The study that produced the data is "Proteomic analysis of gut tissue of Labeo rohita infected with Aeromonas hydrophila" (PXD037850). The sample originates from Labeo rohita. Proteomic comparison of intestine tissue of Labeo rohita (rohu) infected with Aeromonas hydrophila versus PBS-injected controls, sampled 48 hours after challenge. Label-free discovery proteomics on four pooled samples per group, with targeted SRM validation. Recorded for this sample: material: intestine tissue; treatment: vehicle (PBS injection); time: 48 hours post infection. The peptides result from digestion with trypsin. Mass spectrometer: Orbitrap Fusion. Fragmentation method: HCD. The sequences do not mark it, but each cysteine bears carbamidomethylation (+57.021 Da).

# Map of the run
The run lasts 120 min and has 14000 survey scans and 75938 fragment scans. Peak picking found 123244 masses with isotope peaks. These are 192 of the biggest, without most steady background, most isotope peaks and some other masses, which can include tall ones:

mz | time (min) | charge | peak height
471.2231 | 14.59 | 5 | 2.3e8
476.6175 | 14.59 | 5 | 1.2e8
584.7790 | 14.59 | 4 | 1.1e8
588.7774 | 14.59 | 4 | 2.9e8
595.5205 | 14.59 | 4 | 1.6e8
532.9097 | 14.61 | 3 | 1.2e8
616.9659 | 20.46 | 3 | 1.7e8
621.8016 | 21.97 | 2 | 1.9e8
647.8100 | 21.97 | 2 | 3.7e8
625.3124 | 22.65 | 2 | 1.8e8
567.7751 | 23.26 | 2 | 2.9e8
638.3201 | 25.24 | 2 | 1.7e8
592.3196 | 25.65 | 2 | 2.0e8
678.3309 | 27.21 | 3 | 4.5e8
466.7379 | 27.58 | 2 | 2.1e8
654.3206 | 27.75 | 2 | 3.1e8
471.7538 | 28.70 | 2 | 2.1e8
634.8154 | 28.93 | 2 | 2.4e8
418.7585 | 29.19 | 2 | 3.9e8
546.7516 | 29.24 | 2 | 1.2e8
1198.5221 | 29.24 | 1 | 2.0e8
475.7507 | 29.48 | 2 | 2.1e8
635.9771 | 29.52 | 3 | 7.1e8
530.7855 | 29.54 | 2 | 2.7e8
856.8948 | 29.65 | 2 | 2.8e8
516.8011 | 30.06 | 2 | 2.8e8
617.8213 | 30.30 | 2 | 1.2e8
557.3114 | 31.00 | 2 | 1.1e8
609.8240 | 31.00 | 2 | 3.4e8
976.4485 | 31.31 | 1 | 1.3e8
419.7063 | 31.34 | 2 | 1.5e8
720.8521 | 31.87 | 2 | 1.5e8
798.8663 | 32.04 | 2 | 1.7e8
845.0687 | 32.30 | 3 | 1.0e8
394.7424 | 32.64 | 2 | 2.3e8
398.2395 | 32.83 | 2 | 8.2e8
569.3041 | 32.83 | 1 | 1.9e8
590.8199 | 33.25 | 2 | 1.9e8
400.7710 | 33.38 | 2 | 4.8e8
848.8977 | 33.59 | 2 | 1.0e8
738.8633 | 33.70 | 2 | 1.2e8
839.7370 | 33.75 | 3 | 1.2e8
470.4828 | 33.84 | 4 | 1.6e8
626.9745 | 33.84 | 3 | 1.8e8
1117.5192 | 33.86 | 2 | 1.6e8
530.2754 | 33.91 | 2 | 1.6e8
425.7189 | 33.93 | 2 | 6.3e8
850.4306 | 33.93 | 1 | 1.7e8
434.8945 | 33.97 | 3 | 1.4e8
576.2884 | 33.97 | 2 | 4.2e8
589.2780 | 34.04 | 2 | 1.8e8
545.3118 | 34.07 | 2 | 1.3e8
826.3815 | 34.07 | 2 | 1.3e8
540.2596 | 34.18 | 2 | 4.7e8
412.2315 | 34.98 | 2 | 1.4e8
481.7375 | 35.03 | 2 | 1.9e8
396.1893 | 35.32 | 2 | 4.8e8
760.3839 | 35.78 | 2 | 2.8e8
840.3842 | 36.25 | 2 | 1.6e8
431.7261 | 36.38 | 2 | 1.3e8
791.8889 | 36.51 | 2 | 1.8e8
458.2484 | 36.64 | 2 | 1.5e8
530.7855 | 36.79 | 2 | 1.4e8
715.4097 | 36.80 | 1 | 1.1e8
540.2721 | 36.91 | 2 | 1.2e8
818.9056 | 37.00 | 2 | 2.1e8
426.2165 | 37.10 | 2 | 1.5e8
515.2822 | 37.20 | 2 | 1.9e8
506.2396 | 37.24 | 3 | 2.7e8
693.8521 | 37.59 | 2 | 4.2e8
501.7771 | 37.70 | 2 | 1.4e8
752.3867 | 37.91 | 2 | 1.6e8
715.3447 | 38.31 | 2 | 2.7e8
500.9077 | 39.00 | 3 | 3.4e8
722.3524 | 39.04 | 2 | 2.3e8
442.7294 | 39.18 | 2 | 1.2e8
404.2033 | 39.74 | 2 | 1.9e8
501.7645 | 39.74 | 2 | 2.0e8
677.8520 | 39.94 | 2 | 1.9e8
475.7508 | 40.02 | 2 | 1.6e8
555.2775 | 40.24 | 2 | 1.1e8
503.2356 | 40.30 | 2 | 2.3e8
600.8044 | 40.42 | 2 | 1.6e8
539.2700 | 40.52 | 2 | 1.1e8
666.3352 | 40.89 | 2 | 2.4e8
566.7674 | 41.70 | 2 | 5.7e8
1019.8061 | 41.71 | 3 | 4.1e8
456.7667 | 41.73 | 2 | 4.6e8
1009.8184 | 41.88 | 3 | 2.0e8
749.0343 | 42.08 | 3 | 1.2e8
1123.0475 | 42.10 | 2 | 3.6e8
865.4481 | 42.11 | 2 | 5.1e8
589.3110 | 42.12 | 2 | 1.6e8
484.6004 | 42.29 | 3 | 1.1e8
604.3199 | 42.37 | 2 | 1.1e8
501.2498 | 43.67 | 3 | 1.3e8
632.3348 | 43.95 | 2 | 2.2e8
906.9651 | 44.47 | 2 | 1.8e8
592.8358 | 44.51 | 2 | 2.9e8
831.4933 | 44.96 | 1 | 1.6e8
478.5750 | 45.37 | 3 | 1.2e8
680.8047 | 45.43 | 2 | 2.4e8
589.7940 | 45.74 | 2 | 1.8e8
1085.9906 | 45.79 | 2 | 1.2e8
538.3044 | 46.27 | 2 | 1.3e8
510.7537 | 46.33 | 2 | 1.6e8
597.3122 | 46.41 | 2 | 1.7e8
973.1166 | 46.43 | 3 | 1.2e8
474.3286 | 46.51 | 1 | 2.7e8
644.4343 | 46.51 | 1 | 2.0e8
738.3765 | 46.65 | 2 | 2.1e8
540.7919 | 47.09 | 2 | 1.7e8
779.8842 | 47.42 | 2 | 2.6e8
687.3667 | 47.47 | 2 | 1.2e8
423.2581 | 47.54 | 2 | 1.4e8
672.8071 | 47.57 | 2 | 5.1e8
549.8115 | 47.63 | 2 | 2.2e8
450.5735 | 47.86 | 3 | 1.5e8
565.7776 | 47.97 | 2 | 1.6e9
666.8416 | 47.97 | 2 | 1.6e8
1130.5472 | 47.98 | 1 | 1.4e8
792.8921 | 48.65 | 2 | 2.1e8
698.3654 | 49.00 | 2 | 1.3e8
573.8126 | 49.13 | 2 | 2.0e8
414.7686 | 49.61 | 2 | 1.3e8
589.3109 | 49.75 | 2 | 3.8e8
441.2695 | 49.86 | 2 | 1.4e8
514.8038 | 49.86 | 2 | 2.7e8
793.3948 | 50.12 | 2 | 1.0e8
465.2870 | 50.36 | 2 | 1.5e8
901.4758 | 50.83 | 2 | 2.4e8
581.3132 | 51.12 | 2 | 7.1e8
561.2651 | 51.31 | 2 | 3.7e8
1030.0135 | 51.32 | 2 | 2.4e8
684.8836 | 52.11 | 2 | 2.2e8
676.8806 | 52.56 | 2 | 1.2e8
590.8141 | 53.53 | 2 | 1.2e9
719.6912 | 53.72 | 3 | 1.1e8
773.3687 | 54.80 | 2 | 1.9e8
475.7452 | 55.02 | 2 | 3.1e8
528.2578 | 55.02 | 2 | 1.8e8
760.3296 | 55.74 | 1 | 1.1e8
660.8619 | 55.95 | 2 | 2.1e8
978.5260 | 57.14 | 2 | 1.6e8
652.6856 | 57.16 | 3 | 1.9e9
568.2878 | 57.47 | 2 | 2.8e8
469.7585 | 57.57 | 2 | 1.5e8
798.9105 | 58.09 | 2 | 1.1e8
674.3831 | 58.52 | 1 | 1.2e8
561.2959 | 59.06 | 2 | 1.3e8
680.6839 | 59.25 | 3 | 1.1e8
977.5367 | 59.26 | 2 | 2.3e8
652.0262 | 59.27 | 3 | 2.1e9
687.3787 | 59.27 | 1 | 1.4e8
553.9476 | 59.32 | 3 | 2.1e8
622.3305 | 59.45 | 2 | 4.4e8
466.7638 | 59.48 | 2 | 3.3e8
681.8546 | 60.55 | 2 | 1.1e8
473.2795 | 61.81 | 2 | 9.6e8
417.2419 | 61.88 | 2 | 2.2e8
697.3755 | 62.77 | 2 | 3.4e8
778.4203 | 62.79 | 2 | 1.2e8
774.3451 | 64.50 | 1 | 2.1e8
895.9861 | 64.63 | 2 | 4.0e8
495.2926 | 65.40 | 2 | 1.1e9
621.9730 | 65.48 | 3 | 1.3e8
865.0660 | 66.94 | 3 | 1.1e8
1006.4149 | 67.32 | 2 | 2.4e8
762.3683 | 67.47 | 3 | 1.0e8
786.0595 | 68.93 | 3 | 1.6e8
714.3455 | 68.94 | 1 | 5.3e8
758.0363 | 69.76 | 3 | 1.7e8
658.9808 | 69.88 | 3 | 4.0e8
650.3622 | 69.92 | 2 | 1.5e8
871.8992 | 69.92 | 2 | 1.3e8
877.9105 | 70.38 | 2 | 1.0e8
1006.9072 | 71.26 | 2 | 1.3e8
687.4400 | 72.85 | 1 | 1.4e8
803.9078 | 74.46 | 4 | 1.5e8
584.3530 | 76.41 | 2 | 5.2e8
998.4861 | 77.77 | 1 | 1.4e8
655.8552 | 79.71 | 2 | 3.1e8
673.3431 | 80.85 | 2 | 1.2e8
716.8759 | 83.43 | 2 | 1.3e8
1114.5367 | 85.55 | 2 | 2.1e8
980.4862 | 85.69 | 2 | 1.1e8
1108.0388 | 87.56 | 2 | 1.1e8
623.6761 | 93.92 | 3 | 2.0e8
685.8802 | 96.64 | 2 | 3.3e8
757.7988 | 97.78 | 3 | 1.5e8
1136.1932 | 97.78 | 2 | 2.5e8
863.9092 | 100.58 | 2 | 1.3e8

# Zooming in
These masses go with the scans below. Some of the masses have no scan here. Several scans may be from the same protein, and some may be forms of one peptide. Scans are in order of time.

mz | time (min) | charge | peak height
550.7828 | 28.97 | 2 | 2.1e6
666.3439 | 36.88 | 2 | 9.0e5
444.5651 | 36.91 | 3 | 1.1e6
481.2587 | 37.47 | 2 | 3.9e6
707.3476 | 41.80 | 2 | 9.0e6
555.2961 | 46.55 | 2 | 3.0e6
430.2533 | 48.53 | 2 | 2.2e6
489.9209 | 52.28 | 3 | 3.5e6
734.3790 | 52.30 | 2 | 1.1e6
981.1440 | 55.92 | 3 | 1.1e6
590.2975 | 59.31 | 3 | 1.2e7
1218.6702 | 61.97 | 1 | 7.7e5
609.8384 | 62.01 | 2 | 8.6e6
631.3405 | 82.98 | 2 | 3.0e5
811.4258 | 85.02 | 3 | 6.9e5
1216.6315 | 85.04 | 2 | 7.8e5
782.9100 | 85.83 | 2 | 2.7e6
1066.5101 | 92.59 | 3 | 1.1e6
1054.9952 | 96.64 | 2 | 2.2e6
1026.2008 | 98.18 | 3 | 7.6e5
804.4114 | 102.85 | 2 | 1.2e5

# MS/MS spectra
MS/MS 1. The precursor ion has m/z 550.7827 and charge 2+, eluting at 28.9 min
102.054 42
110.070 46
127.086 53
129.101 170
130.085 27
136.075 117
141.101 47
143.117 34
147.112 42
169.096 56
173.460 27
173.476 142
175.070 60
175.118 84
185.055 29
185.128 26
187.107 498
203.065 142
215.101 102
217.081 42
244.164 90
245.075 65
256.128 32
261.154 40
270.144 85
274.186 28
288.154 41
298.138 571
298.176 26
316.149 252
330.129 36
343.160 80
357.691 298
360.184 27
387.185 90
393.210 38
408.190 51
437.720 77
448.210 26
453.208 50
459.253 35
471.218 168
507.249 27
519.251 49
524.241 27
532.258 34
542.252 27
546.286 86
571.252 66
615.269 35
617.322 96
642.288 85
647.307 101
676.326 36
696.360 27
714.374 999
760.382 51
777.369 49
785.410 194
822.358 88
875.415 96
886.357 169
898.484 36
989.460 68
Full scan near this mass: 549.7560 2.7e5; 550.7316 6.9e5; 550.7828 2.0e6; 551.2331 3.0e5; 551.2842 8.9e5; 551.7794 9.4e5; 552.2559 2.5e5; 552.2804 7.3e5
Peak annotations:
* 147.112 = y1 +K
* 244.164 = y2 +P
* 459.253 = y4 +SQ
* 546.286 = y5 +S
* 617.322 = y6 +A
* 714.374 = y7 +P
* 357.691 = y7++
* 785.410 = y8 +A
* 393.210 = y8++
* 203.065 = b2 +DS
* 316.149 = b3 +L
* 387.185 = b4 +A
* 129.101 = y1-H2O
* 130.085 = y1-NH3
* 696.360 = y7-H2O
* 185.055 = b2-H2O
* 298.138 = b3-H2O
* 175.070 = a2
* 288.154 = a3
* 141.101 = internal-AP-CO
* 169.096 = internal-AP
* 185.128 = internal-LA
* 256.128 = internal-PAS
* 471.218 = internal-PASSQ
Best hit: DSLAPASSQPK
Probability: 0.99
Source protein: PDZ and LIM domain 7 isoform X2 (ROHU_018838, A0A498N3Z6)
Likely interfering peptide: INDIQATGDR [z=2] - y1 175.118, b3 343.160, y4 448.210, y5 519.251, y6 647.307, y8 875.415, y9 989.460

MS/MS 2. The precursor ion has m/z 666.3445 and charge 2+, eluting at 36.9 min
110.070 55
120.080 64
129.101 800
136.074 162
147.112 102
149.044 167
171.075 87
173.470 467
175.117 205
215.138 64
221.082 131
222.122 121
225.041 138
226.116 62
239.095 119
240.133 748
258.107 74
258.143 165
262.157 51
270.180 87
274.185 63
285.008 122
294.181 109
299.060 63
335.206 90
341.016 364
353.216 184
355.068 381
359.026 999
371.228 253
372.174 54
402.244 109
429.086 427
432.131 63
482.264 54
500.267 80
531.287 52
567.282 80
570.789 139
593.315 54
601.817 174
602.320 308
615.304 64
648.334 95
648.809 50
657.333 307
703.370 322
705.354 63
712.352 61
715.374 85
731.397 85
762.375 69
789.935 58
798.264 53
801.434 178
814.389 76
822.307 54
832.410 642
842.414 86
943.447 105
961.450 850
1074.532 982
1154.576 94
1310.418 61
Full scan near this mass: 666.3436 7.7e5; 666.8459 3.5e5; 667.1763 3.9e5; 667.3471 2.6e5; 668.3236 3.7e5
Peak annotations:
* 175.117 = y1 +R
* 402.244 = y3 +NL
* 531.287 = y4 +E
* 602.320 = y5 +A
* 703.370 = y6 +T
* 832.410 = y7 +E
* 961.450 = y8 +E
* 1074.532 = y9 +L
* 601.817 = y10++ +K
* 258.143 = b2 +EK
* 371.228 = b3 +L
* 500.267 = b4 +E
* 943.447 = y8-H2O
* 240.133 = b2-H2O
* 353.216 = b3-H2O
* 712.352 = b6-H2O
* 657.333 = p-H2O++
* 372.174 = internal-LEE
Best hit: EKLEETAENLR
Probability: 0.99
Source protein: Apolipoprotein Eb (H4Q32_017631, A0ABQ8LXA0)

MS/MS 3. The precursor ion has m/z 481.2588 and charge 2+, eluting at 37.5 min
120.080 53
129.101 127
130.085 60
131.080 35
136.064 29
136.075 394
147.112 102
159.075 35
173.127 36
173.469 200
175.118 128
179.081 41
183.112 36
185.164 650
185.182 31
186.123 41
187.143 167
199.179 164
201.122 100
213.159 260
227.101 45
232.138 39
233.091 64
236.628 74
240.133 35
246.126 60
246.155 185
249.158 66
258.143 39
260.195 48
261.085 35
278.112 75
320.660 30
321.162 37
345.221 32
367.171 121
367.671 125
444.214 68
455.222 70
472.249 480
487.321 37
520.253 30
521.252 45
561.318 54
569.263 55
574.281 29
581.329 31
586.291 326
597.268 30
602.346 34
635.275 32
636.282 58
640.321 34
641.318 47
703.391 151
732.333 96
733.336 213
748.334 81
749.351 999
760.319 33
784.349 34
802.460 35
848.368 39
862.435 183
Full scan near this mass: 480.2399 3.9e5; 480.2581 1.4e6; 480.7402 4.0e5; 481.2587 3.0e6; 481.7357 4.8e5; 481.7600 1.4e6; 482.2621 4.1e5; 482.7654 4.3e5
Peak annotations:
* 175.118 = y1 +R
* 246.155 = y2 +A
* 472.249 = y4 +PE
* 236.628 = y4++
* 586.291 = y5 +N
* 749.351 = y6 +Y
* 862.435 = y7 +L
* 213.159 = b2 +VL
* 455.222 = y4-NH3
* 569.263 = y5-NH3
* 732.333 = y6-NH3
* 185.164 = a2
* 227.101 = internal-PE
* 278.112 = internal-YN
* 136.075 = imm(Y)
Best hit: VLYNPEAR
Probability: 0.99
Source protein: [Protein ADP-ribosylarginine] hydrolase (H4Q32_016711, A0ABQ8M6U0)

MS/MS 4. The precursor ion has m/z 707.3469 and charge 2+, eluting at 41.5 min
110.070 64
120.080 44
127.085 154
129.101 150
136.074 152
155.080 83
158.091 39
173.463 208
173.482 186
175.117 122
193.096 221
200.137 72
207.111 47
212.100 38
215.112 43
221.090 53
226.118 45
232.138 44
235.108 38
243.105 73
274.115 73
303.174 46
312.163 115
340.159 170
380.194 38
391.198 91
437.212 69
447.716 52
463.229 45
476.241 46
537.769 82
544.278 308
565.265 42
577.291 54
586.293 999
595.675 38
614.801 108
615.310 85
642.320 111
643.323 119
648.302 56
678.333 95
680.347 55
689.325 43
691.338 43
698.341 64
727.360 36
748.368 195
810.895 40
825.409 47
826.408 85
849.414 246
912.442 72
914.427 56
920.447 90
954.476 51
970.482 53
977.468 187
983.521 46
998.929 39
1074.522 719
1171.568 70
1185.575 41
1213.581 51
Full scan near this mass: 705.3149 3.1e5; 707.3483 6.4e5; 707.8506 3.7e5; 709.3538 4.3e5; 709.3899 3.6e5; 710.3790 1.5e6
Peak annotations:
* 175.117 = y1 +R
* 977.468 = y8
* 1074.522 = y9 +P
* 537.769 = y9++
* 1171.568 = y10 +P
* 586.293 = y10++
* 643.323 = y11++ +N
* 243.105 = b2 +QN
* 340.159 = b3 +P
* 437.212 = b4 +P
* 158.091 = y1-NH3
* 577.291 = y10-H2O++
* 380.194 = b7-H2O++
* 215.112 = a2
* 312.163 = a3
* 698.341 = p-H2O++
* 212.100 = internal-NP
* 136.074 = imm(Y)
Best hit: QNPPPSRYPSDR
Probability: 0.45
Source protein: Gypsy retrotransposon integrase-like protein 1 (H4Q32_024444, A0ABQ8LYV2), if the peptide is right

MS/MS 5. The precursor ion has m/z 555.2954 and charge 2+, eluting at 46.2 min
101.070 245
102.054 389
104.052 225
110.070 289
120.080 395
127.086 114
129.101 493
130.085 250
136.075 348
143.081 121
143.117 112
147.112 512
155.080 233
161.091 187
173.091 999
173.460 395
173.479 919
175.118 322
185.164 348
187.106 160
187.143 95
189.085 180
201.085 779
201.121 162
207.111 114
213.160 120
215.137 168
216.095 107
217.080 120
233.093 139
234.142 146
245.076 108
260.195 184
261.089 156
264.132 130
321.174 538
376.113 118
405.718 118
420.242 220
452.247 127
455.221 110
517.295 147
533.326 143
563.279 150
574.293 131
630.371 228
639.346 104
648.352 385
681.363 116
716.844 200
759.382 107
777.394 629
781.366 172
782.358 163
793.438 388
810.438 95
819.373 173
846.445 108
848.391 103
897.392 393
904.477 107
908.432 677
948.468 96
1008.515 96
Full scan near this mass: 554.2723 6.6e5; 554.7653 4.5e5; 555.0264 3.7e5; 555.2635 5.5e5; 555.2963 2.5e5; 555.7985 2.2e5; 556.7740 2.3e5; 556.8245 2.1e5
Peak annotations:
* 147.112 = y1 +K
* 260.195 = y2 +L
* 517.295 = y4 +QE
* 630.371 = y5 +L
* 793.438 = y6 +Y
* 189.085 = b2 +TS
* 129.101 = y1-H2O
* 130.085 = y1-NH3
* 904.477 = y7-NH3
* 452.247 = y7-H2O++
* 161.091 = a2
* 101.070 = imm(Q)
* 102.054 = imm(E)
* 136.075 = imm(Y)
Best hit: TSQYLQELK
Probability: 0.99
Source protein: Apolipoprotein Eb (H4Q32_017631, A0ABQ8LXA0)
Likely interfering peptide: AEMEDLVSSK [z=2] - b2 201.085, y2 234.142, y3 321.174, y4 420.242, y5 533.326, y6 648.352, y7 777.394, y8 908.432

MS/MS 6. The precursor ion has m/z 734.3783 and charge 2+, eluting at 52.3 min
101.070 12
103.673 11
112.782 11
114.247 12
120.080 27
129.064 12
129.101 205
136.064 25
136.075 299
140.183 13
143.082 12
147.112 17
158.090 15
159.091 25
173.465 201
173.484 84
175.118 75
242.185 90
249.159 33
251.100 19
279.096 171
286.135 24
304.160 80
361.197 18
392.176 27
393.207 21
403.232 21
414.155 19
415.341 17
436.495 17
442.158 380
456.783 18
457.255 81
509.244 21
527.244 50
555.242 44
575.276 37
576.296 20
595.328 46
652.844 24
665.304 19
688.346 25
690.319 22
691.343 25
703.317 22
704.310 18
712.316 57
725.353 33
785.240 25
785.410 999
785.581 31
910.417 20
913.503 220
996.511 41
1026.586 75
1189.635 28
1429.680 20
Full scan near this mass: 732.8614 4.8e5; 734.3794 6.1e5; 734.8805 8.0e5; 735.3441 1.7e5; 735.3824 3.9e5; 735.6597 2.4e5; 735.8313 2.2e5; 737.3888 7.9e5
Peak annotations:
* 175.118 = y1 +R
* 304.160 = y2 +E
* 575.276 = y5 +AAE
* 785.410 = y7 +PI
* 393.207 = y7++
* 913.503 = y8 +K
* 457.255 = y8++
* 1026.586 = y9 +L
* 595.328 = y10++ +Y
* 652.844 = y11++ +D
* 279.096 = b2 +YD
* 442.158 = b3 +Y
* 555.242 = b4 +L
* 158.090 = y1-NH3
* 251.100 = a2
* 527.244 = a4
* 143.082 = internal-AA
* 242.185 = internal-LK
* 392.176 = internal-DYL
* 136.075 = imm(Y)
Best hit: YDYLKPIAAEER
Probability: 0.99
Source protein: ATP synthase F(0) complex subunit e, mitochondrial (H4Q32_019496, A0ABQ8LL70)

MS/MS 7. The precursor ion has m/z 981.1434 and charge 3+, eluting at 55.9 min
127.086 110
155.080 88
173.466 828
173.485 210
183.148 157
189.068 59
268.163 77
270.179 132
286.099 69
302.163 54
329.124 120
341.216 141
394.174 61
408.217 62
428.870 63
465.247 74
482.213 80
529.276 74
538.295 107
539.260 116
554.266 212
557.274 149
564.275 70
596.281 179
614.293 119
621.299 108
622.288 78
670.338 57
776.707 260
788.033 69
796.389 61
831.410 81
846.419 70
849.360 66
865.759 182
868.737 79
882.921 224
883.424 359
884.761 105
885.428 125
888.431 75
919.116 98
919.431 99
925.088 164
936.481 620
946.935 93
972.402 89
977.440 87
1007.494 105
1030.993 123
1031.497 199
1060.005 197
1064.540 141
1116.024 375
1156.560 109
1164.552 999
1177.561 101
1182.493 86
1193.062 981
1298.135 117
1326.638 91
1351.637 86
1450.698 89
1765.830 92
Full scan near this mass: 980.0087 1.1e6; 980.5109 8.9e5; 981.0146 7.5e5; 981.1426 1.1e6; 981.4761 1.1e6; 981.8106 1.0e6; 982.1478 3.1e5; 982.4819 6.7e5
Peak annotations: nothing assigned
Best hit: unknown

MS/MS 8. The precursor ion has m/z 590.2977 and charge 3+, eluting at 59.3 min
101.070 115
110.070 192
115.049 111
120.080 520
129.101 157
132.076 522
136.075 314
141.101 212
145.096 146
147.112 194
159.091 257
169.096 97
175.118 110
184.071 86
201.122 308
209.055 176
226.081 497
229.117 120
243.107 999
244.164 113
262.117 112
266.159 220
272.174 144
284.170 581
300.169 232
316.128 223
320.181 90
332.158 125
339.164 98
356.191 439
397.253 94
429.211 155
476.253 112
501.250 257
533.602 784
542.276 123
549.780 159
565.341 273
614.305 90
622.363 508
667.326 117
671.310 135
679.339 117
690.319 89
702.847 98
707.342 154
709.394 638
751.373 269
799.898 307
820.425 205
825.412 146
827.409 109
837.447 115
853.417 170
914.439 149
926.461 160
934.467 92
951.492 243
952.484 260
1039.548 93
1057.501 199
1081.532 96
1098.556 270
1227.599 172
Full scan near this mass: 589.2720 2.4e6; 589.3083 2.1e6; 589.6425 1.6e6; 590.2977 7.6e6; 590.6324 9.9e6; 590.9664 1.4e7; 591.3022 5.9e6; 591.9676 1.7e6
Peak annotations:
* 147.112 = y1 +K
* 284.170 = y2 +H
* 397.253 = y3 +I
* 565.341 = y5 +PA
* 622.363 = y6 +G
* 709.394 = y7 +S
* 837.447 = y8 +Q
* 951.492 = y9 +N
* 476.253 = y9++
* 1098.556 = y10 +F
* 549.780 = y10++
* 1227.599 = y11 +E
* 614.305 = y11++
* 707.342 = y12++ +W
* 243.107 = b2 +NQ
* 356.191 = b3 +L
* 671.310 = b5 +WE
* 129.101 = y1-H2O
* 266.159 = y2-H2O
* 820.425 = y8-NH3
* 934.467 = y9-NH3
* 1081.532 = y10-NH3
* 226.081 = b2-NH3
* 339.164 = b3-NH3
* 141.101 = internal-PA-CO
* 169.096 = internal-PA
* 262.117 = internal-FN
* 272.174 = internal-LW-CO
* 300.169 = internal-LW
* 316.128 = internal-WE
* 429.211 = internal-LWE
* 101.070 = imm(Q)
* 110.070 = imm(H)
* 120.080 = imm(F)
* 159.091 = imm(W)
Best hit: NQLWEFNQSGPAIHK
Probability: 0.99
Source protein: [Protein ADP-ribosylarginine] hydrolase (H4Q32_016711, A0ABQ8M6U0)

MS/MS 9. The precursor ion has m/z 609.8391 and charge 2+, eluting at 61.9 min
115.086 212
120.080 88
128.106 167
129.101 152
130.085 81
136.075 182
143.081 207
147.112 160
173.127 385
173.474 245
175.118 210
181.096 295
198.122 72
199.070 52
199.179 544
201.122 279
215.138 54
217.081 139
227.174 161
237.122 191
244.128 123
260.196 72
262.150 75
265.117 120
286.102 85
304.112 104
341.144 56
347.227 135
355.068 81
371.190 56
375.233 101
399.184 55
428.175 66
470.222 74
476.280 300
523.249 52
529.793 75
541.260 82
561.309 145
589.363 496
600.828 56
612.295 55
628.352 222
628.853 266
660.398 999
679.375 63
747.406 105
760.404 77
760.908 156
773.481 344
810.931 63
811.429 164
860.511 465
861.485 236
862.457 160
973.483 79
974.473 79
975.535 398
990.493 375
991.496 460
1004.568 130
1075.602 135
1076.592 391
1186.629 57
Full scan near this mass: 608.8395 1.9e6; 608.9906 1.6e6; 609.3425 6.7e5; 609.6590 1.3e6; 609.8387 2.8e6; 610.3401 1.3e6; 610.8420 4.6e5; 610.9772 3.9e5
Peak annotations:
* 175.118 = y1 +R
* 262.150 = y2 +S
* 375.233 = y3 +L
* 476.280 = y4 +T
* 589.363 = y5 +L
* 660.398 = y6 +A
* 773.481 = y7 +L
* 860.511 = y8 +S
* 975.535 = y9 +D
* 1076.592 = y10 +T
* 143.081 = b2 +AA
* 244.128 = b3 +T
* 529.793 = y10-H2O++
* 341.144 = b4-H2O
* 428.175 = b5-H2O
* 541.260 = b6-H2O
* 612.295 = b7-H2O
* 115.086 = a2
* 600.828 = p-H2O++
* 173.127 = internal-SL-CO
* 199.070 = internal-TD-H2O
* 201.122 = internal-SL
* 215.138 = internal-LT
* 217.081 = internal-TD
* 286.102 = internal-TDS-H2O
* 304.112 = internal-TDS
Best hit: AATDSLALTLSR
Probability: 0.99
Source protein: PDZ and LIM domain 7 isoform X2 (ROHU_018838, A0A498N3Z6)

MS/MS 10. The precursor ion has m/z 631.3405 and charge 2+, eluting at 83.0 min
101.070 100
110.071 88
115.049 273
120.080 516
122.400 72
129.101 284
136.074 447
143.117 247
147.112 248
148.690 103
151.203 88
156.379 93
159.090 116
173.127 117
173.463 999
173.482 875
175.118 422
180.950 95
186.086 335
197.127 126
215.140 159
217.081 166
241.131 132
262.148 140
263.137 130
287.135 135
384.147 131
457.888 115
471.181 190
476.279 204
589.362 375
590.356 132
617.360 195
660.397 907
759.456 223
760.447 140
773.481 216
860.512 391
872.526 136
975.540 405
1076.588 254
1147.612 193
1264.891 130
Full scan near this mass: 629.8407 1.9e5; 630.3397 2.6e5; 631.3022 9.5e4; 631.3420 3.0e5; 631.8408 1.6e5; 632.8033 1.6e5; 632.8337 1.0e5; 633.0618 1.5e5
Against scan 9, the neutral mass is about 43.00 Da heavier. Recurring here: scan 9's y2, y4, y5, y6, y7, y8, y9 and y10. Moved by the same mass: scan 9's b2 to 186.086, b3 to 287.135.
Peak annotations:
* 175.118 = y1 +R
* 262.148 = y2 +S
* 476.279 = y4 +TL
* 589.362 = y5 +L
* 660.397 = y6 +A
* 773.481 = y7 +L
* 860.512 = y8 +S
* 975.540 = y9 +D
* 1076.588 = y10 +T
* 1147.612 = y11 +A
* 115.049 = b1 +[Carbamyl]-A
* 186.086 = b2 +A
* 287.135 = b3 +T
* 384.147 = b4-H2O
* 471.181 = b5-H2O
* 217.081 = internal-TD
Best hit: [Carbamyl]-AATDSLALTLSR
Probability: 0.85
Source protein: PDZ and LIM domain 7 isoform X2 (ROHU_018838, A0A498N3Z6)

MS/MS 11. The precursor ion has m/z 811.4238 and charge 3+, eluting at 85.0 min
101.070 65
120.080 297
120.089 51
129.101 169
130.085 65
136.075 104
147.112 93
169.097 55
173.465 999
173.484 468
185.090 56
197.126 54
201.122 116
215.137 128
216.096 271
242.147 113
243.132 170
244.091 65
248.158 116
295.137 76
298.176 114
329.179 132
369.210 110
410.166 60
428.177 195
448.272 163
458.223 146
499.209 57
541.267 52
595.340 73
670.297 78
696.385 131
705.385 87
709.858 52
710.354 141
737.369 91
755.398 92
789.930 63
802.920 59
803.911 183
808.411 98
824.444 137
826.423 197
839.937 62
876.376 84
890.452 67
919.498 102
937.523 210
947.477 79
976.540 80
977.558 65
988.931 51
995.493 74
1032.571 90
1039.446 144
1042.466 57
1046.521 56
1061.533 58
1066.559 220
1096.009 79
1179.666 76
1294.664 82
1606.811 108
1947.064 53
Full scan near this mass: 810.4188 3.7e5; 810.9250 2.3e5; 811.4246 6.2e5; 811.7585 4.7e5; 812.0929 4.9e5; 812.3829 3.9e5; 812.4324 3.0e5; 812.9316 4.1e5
Peak annotations:
* 147.112 = y1 +K
* 248.158 = y2 +T
* 448.272 = y4 +SI
* 595.340 = y5 +F
* 298.176 = y5++
* 696.385 = y6 +T
* 824.444 = y7 +Q
* 937.523 = y8 +L
* 1066.559 = y9 +E
* 1179.666 = y10 +I
* 1294.664 = y11 +D
* 1606.811 = y15
* 803.911 = y15++
* 216.096 = b2 +SQ
* 329.179 = b3 +L
* 458.223 = b4 +E
* 826.423 = b8
* 129.101 = y1-H2O
* 130.085 = y1-NH3
* 737.369 = b7-H2O
* 808.411 = b8-H2O
* 369.210 = internal-PTVA
* 428.177 = internal-PGSAD
* 101.070 = imm(Q)
* 120.080 = imm(F)
Best hit: SQLEPTVAPGSADIELQTFSITK
Probability: 0.99
Source protein: Anion exchange protein (H4Q32_010295, A0ABQ8MUB0)

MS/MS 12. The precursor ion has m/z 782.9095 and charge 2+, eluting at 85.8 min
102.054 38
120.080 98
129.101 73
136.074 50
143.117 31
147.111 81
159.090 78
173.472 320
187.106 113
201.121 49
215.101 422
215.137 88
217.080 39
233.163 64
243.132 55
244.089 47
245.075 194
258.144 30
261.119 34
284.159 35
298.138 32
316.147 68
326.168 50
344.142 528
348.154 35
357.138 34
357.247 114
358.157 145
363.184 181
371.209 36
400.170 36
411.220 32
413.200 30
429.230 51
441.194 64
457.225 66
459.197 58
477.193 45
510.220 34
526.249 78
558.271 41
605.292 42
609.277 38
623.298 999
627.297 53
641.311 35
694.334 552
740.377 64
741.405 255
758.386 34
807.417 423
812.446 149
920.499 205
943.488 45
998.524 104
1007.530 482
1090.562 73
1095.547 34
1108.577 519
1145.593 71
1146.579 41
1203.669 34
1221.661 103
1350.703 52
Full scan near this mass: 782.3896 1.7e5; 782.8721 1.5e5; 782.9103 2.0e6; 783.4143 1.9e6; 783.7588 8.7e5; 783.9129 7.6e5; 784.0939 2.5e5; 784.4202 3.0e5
Peak annotations:
* 147.111 = y1 +K
* 363.184 = y3 +SE
* 526.249 = y4 +Y
* 623.298 = y5 +P
* 694.334 = y6 +A
* 807.417 = y7 +L
* 920.499 = y8 +L
* 1007.530 = y9 +S
* 1108.577 = y10 +T
* 1221.661 = y11 +L
* 1350.703 = y12 +E
* 215.101 = b2 +VD
* 344.142 = b3 +E
* 457.225 = b4 +L
* 558.271 = b5 +T
* 758.386 = b7 +SL
* 129.101 = y1-H2O
* 258.144 = y2-H2O
* 605.292 = y5-H2O
* 1090.562 = y10-H2O
* 627.297 = b6-H2O
* 740.377 = b7-H2O
* 187.106 = a2
* 316.147 = a3
* 429.230 = a4
* 201.121 = internal-SL
* 215.137 = internal-LT
* 217.080 = internal-SE
* 243.132 = internal-EL
* 245.075 = internal-DE
* 261.119 = internal-PY
* 348.154 = internal-PYS
* 358.157 = internal-DEL
* 477.193 = internal-PYSE
* 102.054 = imm(E)
* 136.074 = imm(Y)
Best hit: VDELTSLLAPYSEK
Probability: 0.99
Source protein: Apolipoprotein Eb (H4Q32_017631, A0ABQ8LXA0)

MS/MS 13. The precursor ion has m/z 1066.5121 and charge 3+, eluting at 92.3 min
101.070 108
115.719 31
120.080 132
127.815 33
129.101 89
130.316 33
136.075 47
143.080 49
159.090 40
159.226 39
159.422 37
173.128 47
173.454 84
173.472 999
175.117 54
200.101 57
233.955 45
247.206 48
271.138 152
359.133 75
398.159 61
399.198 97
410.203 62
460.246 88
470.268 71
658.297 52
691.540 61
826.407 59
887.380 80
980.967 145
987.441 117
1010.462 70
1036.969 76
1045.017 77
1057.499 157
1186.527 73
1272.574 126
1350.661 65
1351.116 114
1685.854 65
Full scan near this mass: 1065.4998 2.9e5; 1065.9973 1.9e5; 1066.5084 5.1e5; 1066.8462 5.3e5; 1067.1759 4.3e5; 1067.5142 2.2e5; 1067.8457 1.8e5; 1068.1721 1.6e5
Peak annotations:
* 460.246 = y4
* 1057.499 = y9
* 1186.527 = y10 +E
* 658.297 = y11++ +E
* 887.380 = y16++
* 987.441 = y18++ +SI
* 1036.969 = y19++ +V
* 1272.574 = y23++
* 143.080 = b2 +AA
* 271.138 = b3 +Q
* 399.198 = b5 +AG
* 826.407 = b10
* 129.101 = y1-H2O
* 359.133 = internal-GDW
* 101.070 = imm(Q)
* 159.090 = imm(W)
Best hit: AAQAGVGVGDWLVSISDANAEEMTHVEAQNK
Probability: 0.90
Source protein: PDZ and LIM domain 7 isoform X2 (ROHU_018838, A0A498N3Z6)

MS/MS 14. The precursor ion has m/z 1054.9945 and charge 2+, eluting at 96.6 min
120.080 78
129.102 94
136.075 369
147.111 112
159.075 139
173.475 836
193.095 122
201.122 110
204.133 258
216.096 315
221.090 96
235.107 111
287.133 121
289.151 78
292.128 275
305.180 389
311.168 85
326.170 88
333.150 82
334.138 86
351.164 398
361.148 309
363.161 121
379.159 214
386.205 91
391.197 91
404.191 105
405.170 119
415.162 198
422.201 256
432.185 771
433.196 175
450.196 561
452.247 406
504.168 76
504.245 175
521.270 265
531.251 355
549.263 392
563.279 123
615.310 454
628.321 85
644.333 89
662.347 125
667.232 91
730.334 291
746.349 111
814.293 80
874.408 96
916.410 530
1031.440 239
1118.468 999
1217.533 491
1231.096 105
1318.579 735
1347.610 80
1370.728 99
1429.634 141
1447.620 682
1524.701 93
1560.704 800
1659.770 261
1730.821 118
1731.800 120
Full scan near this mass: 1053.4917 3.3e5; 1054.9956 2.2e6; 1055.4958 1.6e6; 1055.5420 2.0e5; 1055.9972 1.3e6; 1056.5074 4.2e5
Peak annotations:
* 147.111 = y1 +K
* 204.133 = y2 +G
* 305.180 = y3 +T
* 452.247 = y4 +F
* 615.310 = y5 +Y
* 730.334 = y6 +D
* 916.410 = y7 +W
* 1031.440 = y8 +D
* 1118.468 = y9 +S
* 1217.533 = y10 +V
* 1318.579 = y11 +T
* 1447.620 = y12 +E
* 1560.704 = y13 +L
* 1659.770 = y14 +V
* 1730.821 = y15 +A
* 159.075 = b2 +SA
* 216.096 = b3 +G
* 379.159 = b4 +Y
* 450.196 = b5 +A
* 549.263 = b6 +V
* 662.347 = b7 +L
* 129.102 = y1-H2O
* 361.148 = b4-H2O
* 432.185 = b5-H2O
* 531.251 = b6-H2O
* 644.333 = b7-H2O
* 351.164 = a4
* 422.201 = a5
* 521.270 = a6
* 193.095 = internal-GY-CO
* 201.122 = internal-TV
* 221.090 = internal-GY
* 235.107 = internal-YA
* 292.128 = internal-AGY
* 363.161 = internal-AGYA
* 391.197 = internal-GYAV
* 504.168 = internal-SDWD
* 120.080 = imm(F)
* 136.075 = imm(Y)
Best hit: SAGYAVLETVSDWDYFTGK
Probability: 0.99
Source protein: [Protein ADP-ribosylarginine] hydrolase (H4Q32_016711, A0ABQ8M6U0)

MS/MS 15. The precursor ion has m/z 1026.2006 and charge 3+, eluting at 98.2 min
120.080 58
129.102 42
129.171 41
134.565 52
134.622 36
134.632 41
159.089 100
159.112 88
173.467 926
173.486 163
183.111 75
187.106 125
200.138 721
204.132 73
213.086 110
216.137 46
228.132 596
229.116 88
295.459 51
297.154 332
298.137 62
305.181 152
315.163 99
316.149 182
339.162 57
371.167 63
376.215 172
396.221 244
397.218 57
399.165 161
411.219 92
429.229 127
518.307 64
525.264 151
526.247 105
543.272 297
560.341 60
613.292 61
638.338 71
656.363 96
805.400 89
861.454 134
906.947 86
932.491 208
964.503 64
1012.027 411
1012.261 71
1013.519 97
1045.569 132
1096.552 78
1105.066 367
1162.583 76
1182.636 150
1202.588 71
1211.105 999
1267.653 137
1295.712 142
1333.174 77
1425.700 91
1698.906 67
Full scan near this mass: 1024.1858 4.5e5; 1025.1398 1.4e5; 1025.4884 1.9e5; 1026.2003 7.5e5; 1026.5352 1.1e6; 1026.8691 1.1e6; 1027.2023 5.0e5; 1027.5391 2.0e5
Peak annotations:
* 204.132 = y2 +GK
* 305.181 = y3 +T
* 376.215 = y4 +A
* 560.341 = y6 +AL
* 861.454 = y9 +TAE
* 932.491 = y10 +A
* 1045.569 = y11 +L
* 1182.636 = y12 +H
* 1295.712 = y13 +L
* 1012.027 = y20++
* 1105.066 = y21++ +W
* 1162.583 = y22++ +D
* 1211.105 = y23++ +P
* 1267.653 = y24++ +L
* 228.132 = b2 +NI
* 315.163 = b3 +S
* 543.272 = b5 +VE
* 656.363 = b6 +L
* 129.102 = y1-H2O
* 187.106 = y2-NH3
* 1096.552 = y21-NH3++
* 1202.588 = y23-NH3++
* 297.154 = b3-H2O
* 298.137 = b3-NH3
* 396.221 = b4-H2O
* 525.264 = b5-H2O
* 526.247 = b5-NH3
* 638.338 = b6-H2O
* 200.138 = a2
* 213.086 = internal-PD
* 229.116 = internal-VE
* 316.149 = internal-SVE
* 397.218 = internal-WPI
* 399.165 = internal-PDW
* 429.229 = internal-ISVE
* 159.089 = imm(W)
Best hit: NISVELPDWPISDDTVLHLATAEALATGK
Probability: 0.99
Source protein: [Protein ADP-ribosylarginine] hydrolase (H4Q32_016711, A0ABQ8M6U0)

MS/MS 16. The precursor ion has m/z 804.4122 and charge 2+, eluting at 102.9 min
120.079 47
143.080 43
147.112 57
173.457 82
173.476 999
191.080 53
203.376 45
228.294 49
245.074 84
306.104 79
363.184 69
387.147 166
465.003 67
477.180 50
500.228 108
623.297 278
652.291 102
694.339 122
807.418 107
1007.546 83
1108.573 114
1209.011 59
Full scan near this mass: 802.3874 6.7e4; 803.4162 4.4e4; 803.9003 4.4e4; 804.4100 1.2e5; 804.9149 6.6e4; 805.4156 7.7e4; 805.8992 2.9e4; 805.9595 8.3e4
Against scan 12, this peptide measures about 43.01 Da heavier. Shared peaks include that scan's y1, y3, y5, y6, y7, y9 and y10. Moved by the same mass: scan 12's b3 to 387.147, b4 to 500.228.
Peak annotations:
* 147.112 = y1 +K
* 363.184 = y3 +SE
* 623.297 = y5 +PY
* 694.339 = y6 +A
* 807.418 = y7 +L
* 1007.546 = y9 +SL
* 1108.573 = y10 +T
* 143.080 = b1 +[Carbamyl]-V
* 387.147 = b3 +DE
* 500.228 = b4 +L
* 245.074 = internal-DE
Best hit: [Carbamyl]-VDELTSLLAPYSEK
Probability: 0.85
Source protein: Apolipoprotein Eb (H4Q32_017631, A0ABQ8LXA0)

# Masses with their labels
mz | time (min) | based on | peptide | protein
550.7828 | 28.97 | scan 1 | DSLAPASSQPK | PDZ and LIM domain 7 isoform X2 (A0A498N3Z6)
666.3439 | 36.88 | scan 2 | EKLEETAENLR | Apolipoprotein Eb (A0ABQ8LXA0)
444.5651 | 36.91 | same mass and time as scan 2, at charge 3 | EKLEETAENLR | Apolipoprotein Eb (A0ABQ8LXA0)
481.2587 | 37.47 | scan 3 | VLYNPEAR | [Protein ADP-ribosylarginine] hydrolase (A0ABQ8M6U0)
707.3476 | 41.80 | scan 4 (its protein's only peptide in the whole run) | QNPPPSRYPSDR (only a guess) | Gypsy retrotransposon integrase-like protein 1 (A0ABQ8LYV2), if the peptide is right (rests on one peptide)
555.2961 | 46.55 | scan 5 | TSQYLQELK | Apolipoprotein Eb (A0ABQ8LXA0)
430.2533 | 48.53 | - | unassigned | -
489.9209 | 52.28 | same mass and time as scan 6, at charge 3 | YDYLKPIAAEER | ATP synthase F(0) complex subunit e, mitochondrial (A0ABQ8LL70)
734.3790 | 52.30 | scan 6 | YDYLKPIAAEER | ATP synthase F(0) complex subunit e, mitochondrial (A0ABQ8LL70)
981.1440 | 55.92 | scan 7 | unassigned | -
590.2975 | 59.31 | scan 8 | NQLWEFNQSGPAIHK | [Protein ADP-ribosylarginine] hydrolase (A0ABQ8M6U0)
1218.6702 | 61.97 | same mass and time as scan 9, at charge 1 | AATDSLALTLSR | PDZ and LIM domain 7 isoform X2 (A0A498N3Z6)
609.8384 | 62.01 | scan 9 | AATDSLALTLSR | PDZ and LIM domain 7 isoform X2 (A0A498N3Z6)
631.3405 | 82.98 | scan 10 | [Carbamyl]-AATDSLALTLSR | PDZ and LIM domain 7 isoform X2 (A0A498N3Z6)
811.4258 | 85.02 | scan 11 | SQLEPTVAPGSADIELQTFSITK | Anion exchange protein (A0ABQ8MUB0)
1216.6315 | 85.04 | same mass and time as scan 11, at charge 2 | SQLEPTVAPGSADIELQTFSITK | Anion exchange protein (A0ABQ8MUB0)
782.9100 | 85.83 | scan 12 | VDELTSLLAPYSEK | Apolipoprotein Eb (A0ABQ8LXA0)
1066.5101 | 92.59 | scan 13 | AAQAGVGVGDWLVSISDANAEEMTHVEAQNK | PDZ and LIM domain 7 isoform X2 (A0A498N3Z6)
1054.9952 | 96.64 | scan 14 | SAGYAVLETVSDWDYFTGK | [Protein ADP-ribosylarginine] hydrolase (A0ABQ8M6U0)
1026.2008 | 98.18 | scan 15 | NISVELPDWPISDDTVLHLATAEALATGK | [Protein ADP-ribosylarginine] hydrolase (A0ABQ8M6U0)
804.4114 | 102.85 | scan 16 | [Carbamyl]-VDELTSLLAPYSEK | Apolipoprotein Eb (A0ABQ8LXA0)

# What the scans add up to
- Scans 1, 9, 10 and 13: 3 peptides of PDZ and LIM domain 7 isoform X2 (ROHU_018838, A0A498N3Z6). These scans cover residues 47-77, 80-91 and 102-112 of its 160 residues.
- Scans 2, 5, 12 and 16: 3 peptides of Apolipoprotein Eb (H4Q32_017631, A0ABQ8LXA0). These scans cover residues 1374-1382, 1482-1492 and 1499-1512 of its 1535 residues.
- Scans 3, 8, 14 and 15: 4 peptides of [Protein ADP-ribosylarginine] hydrolase (H4Q32_016711, A0ABQ8M6U0). These scans cover residues 14-28, 38-66, 103-110 and 192-210 of its 333 residues.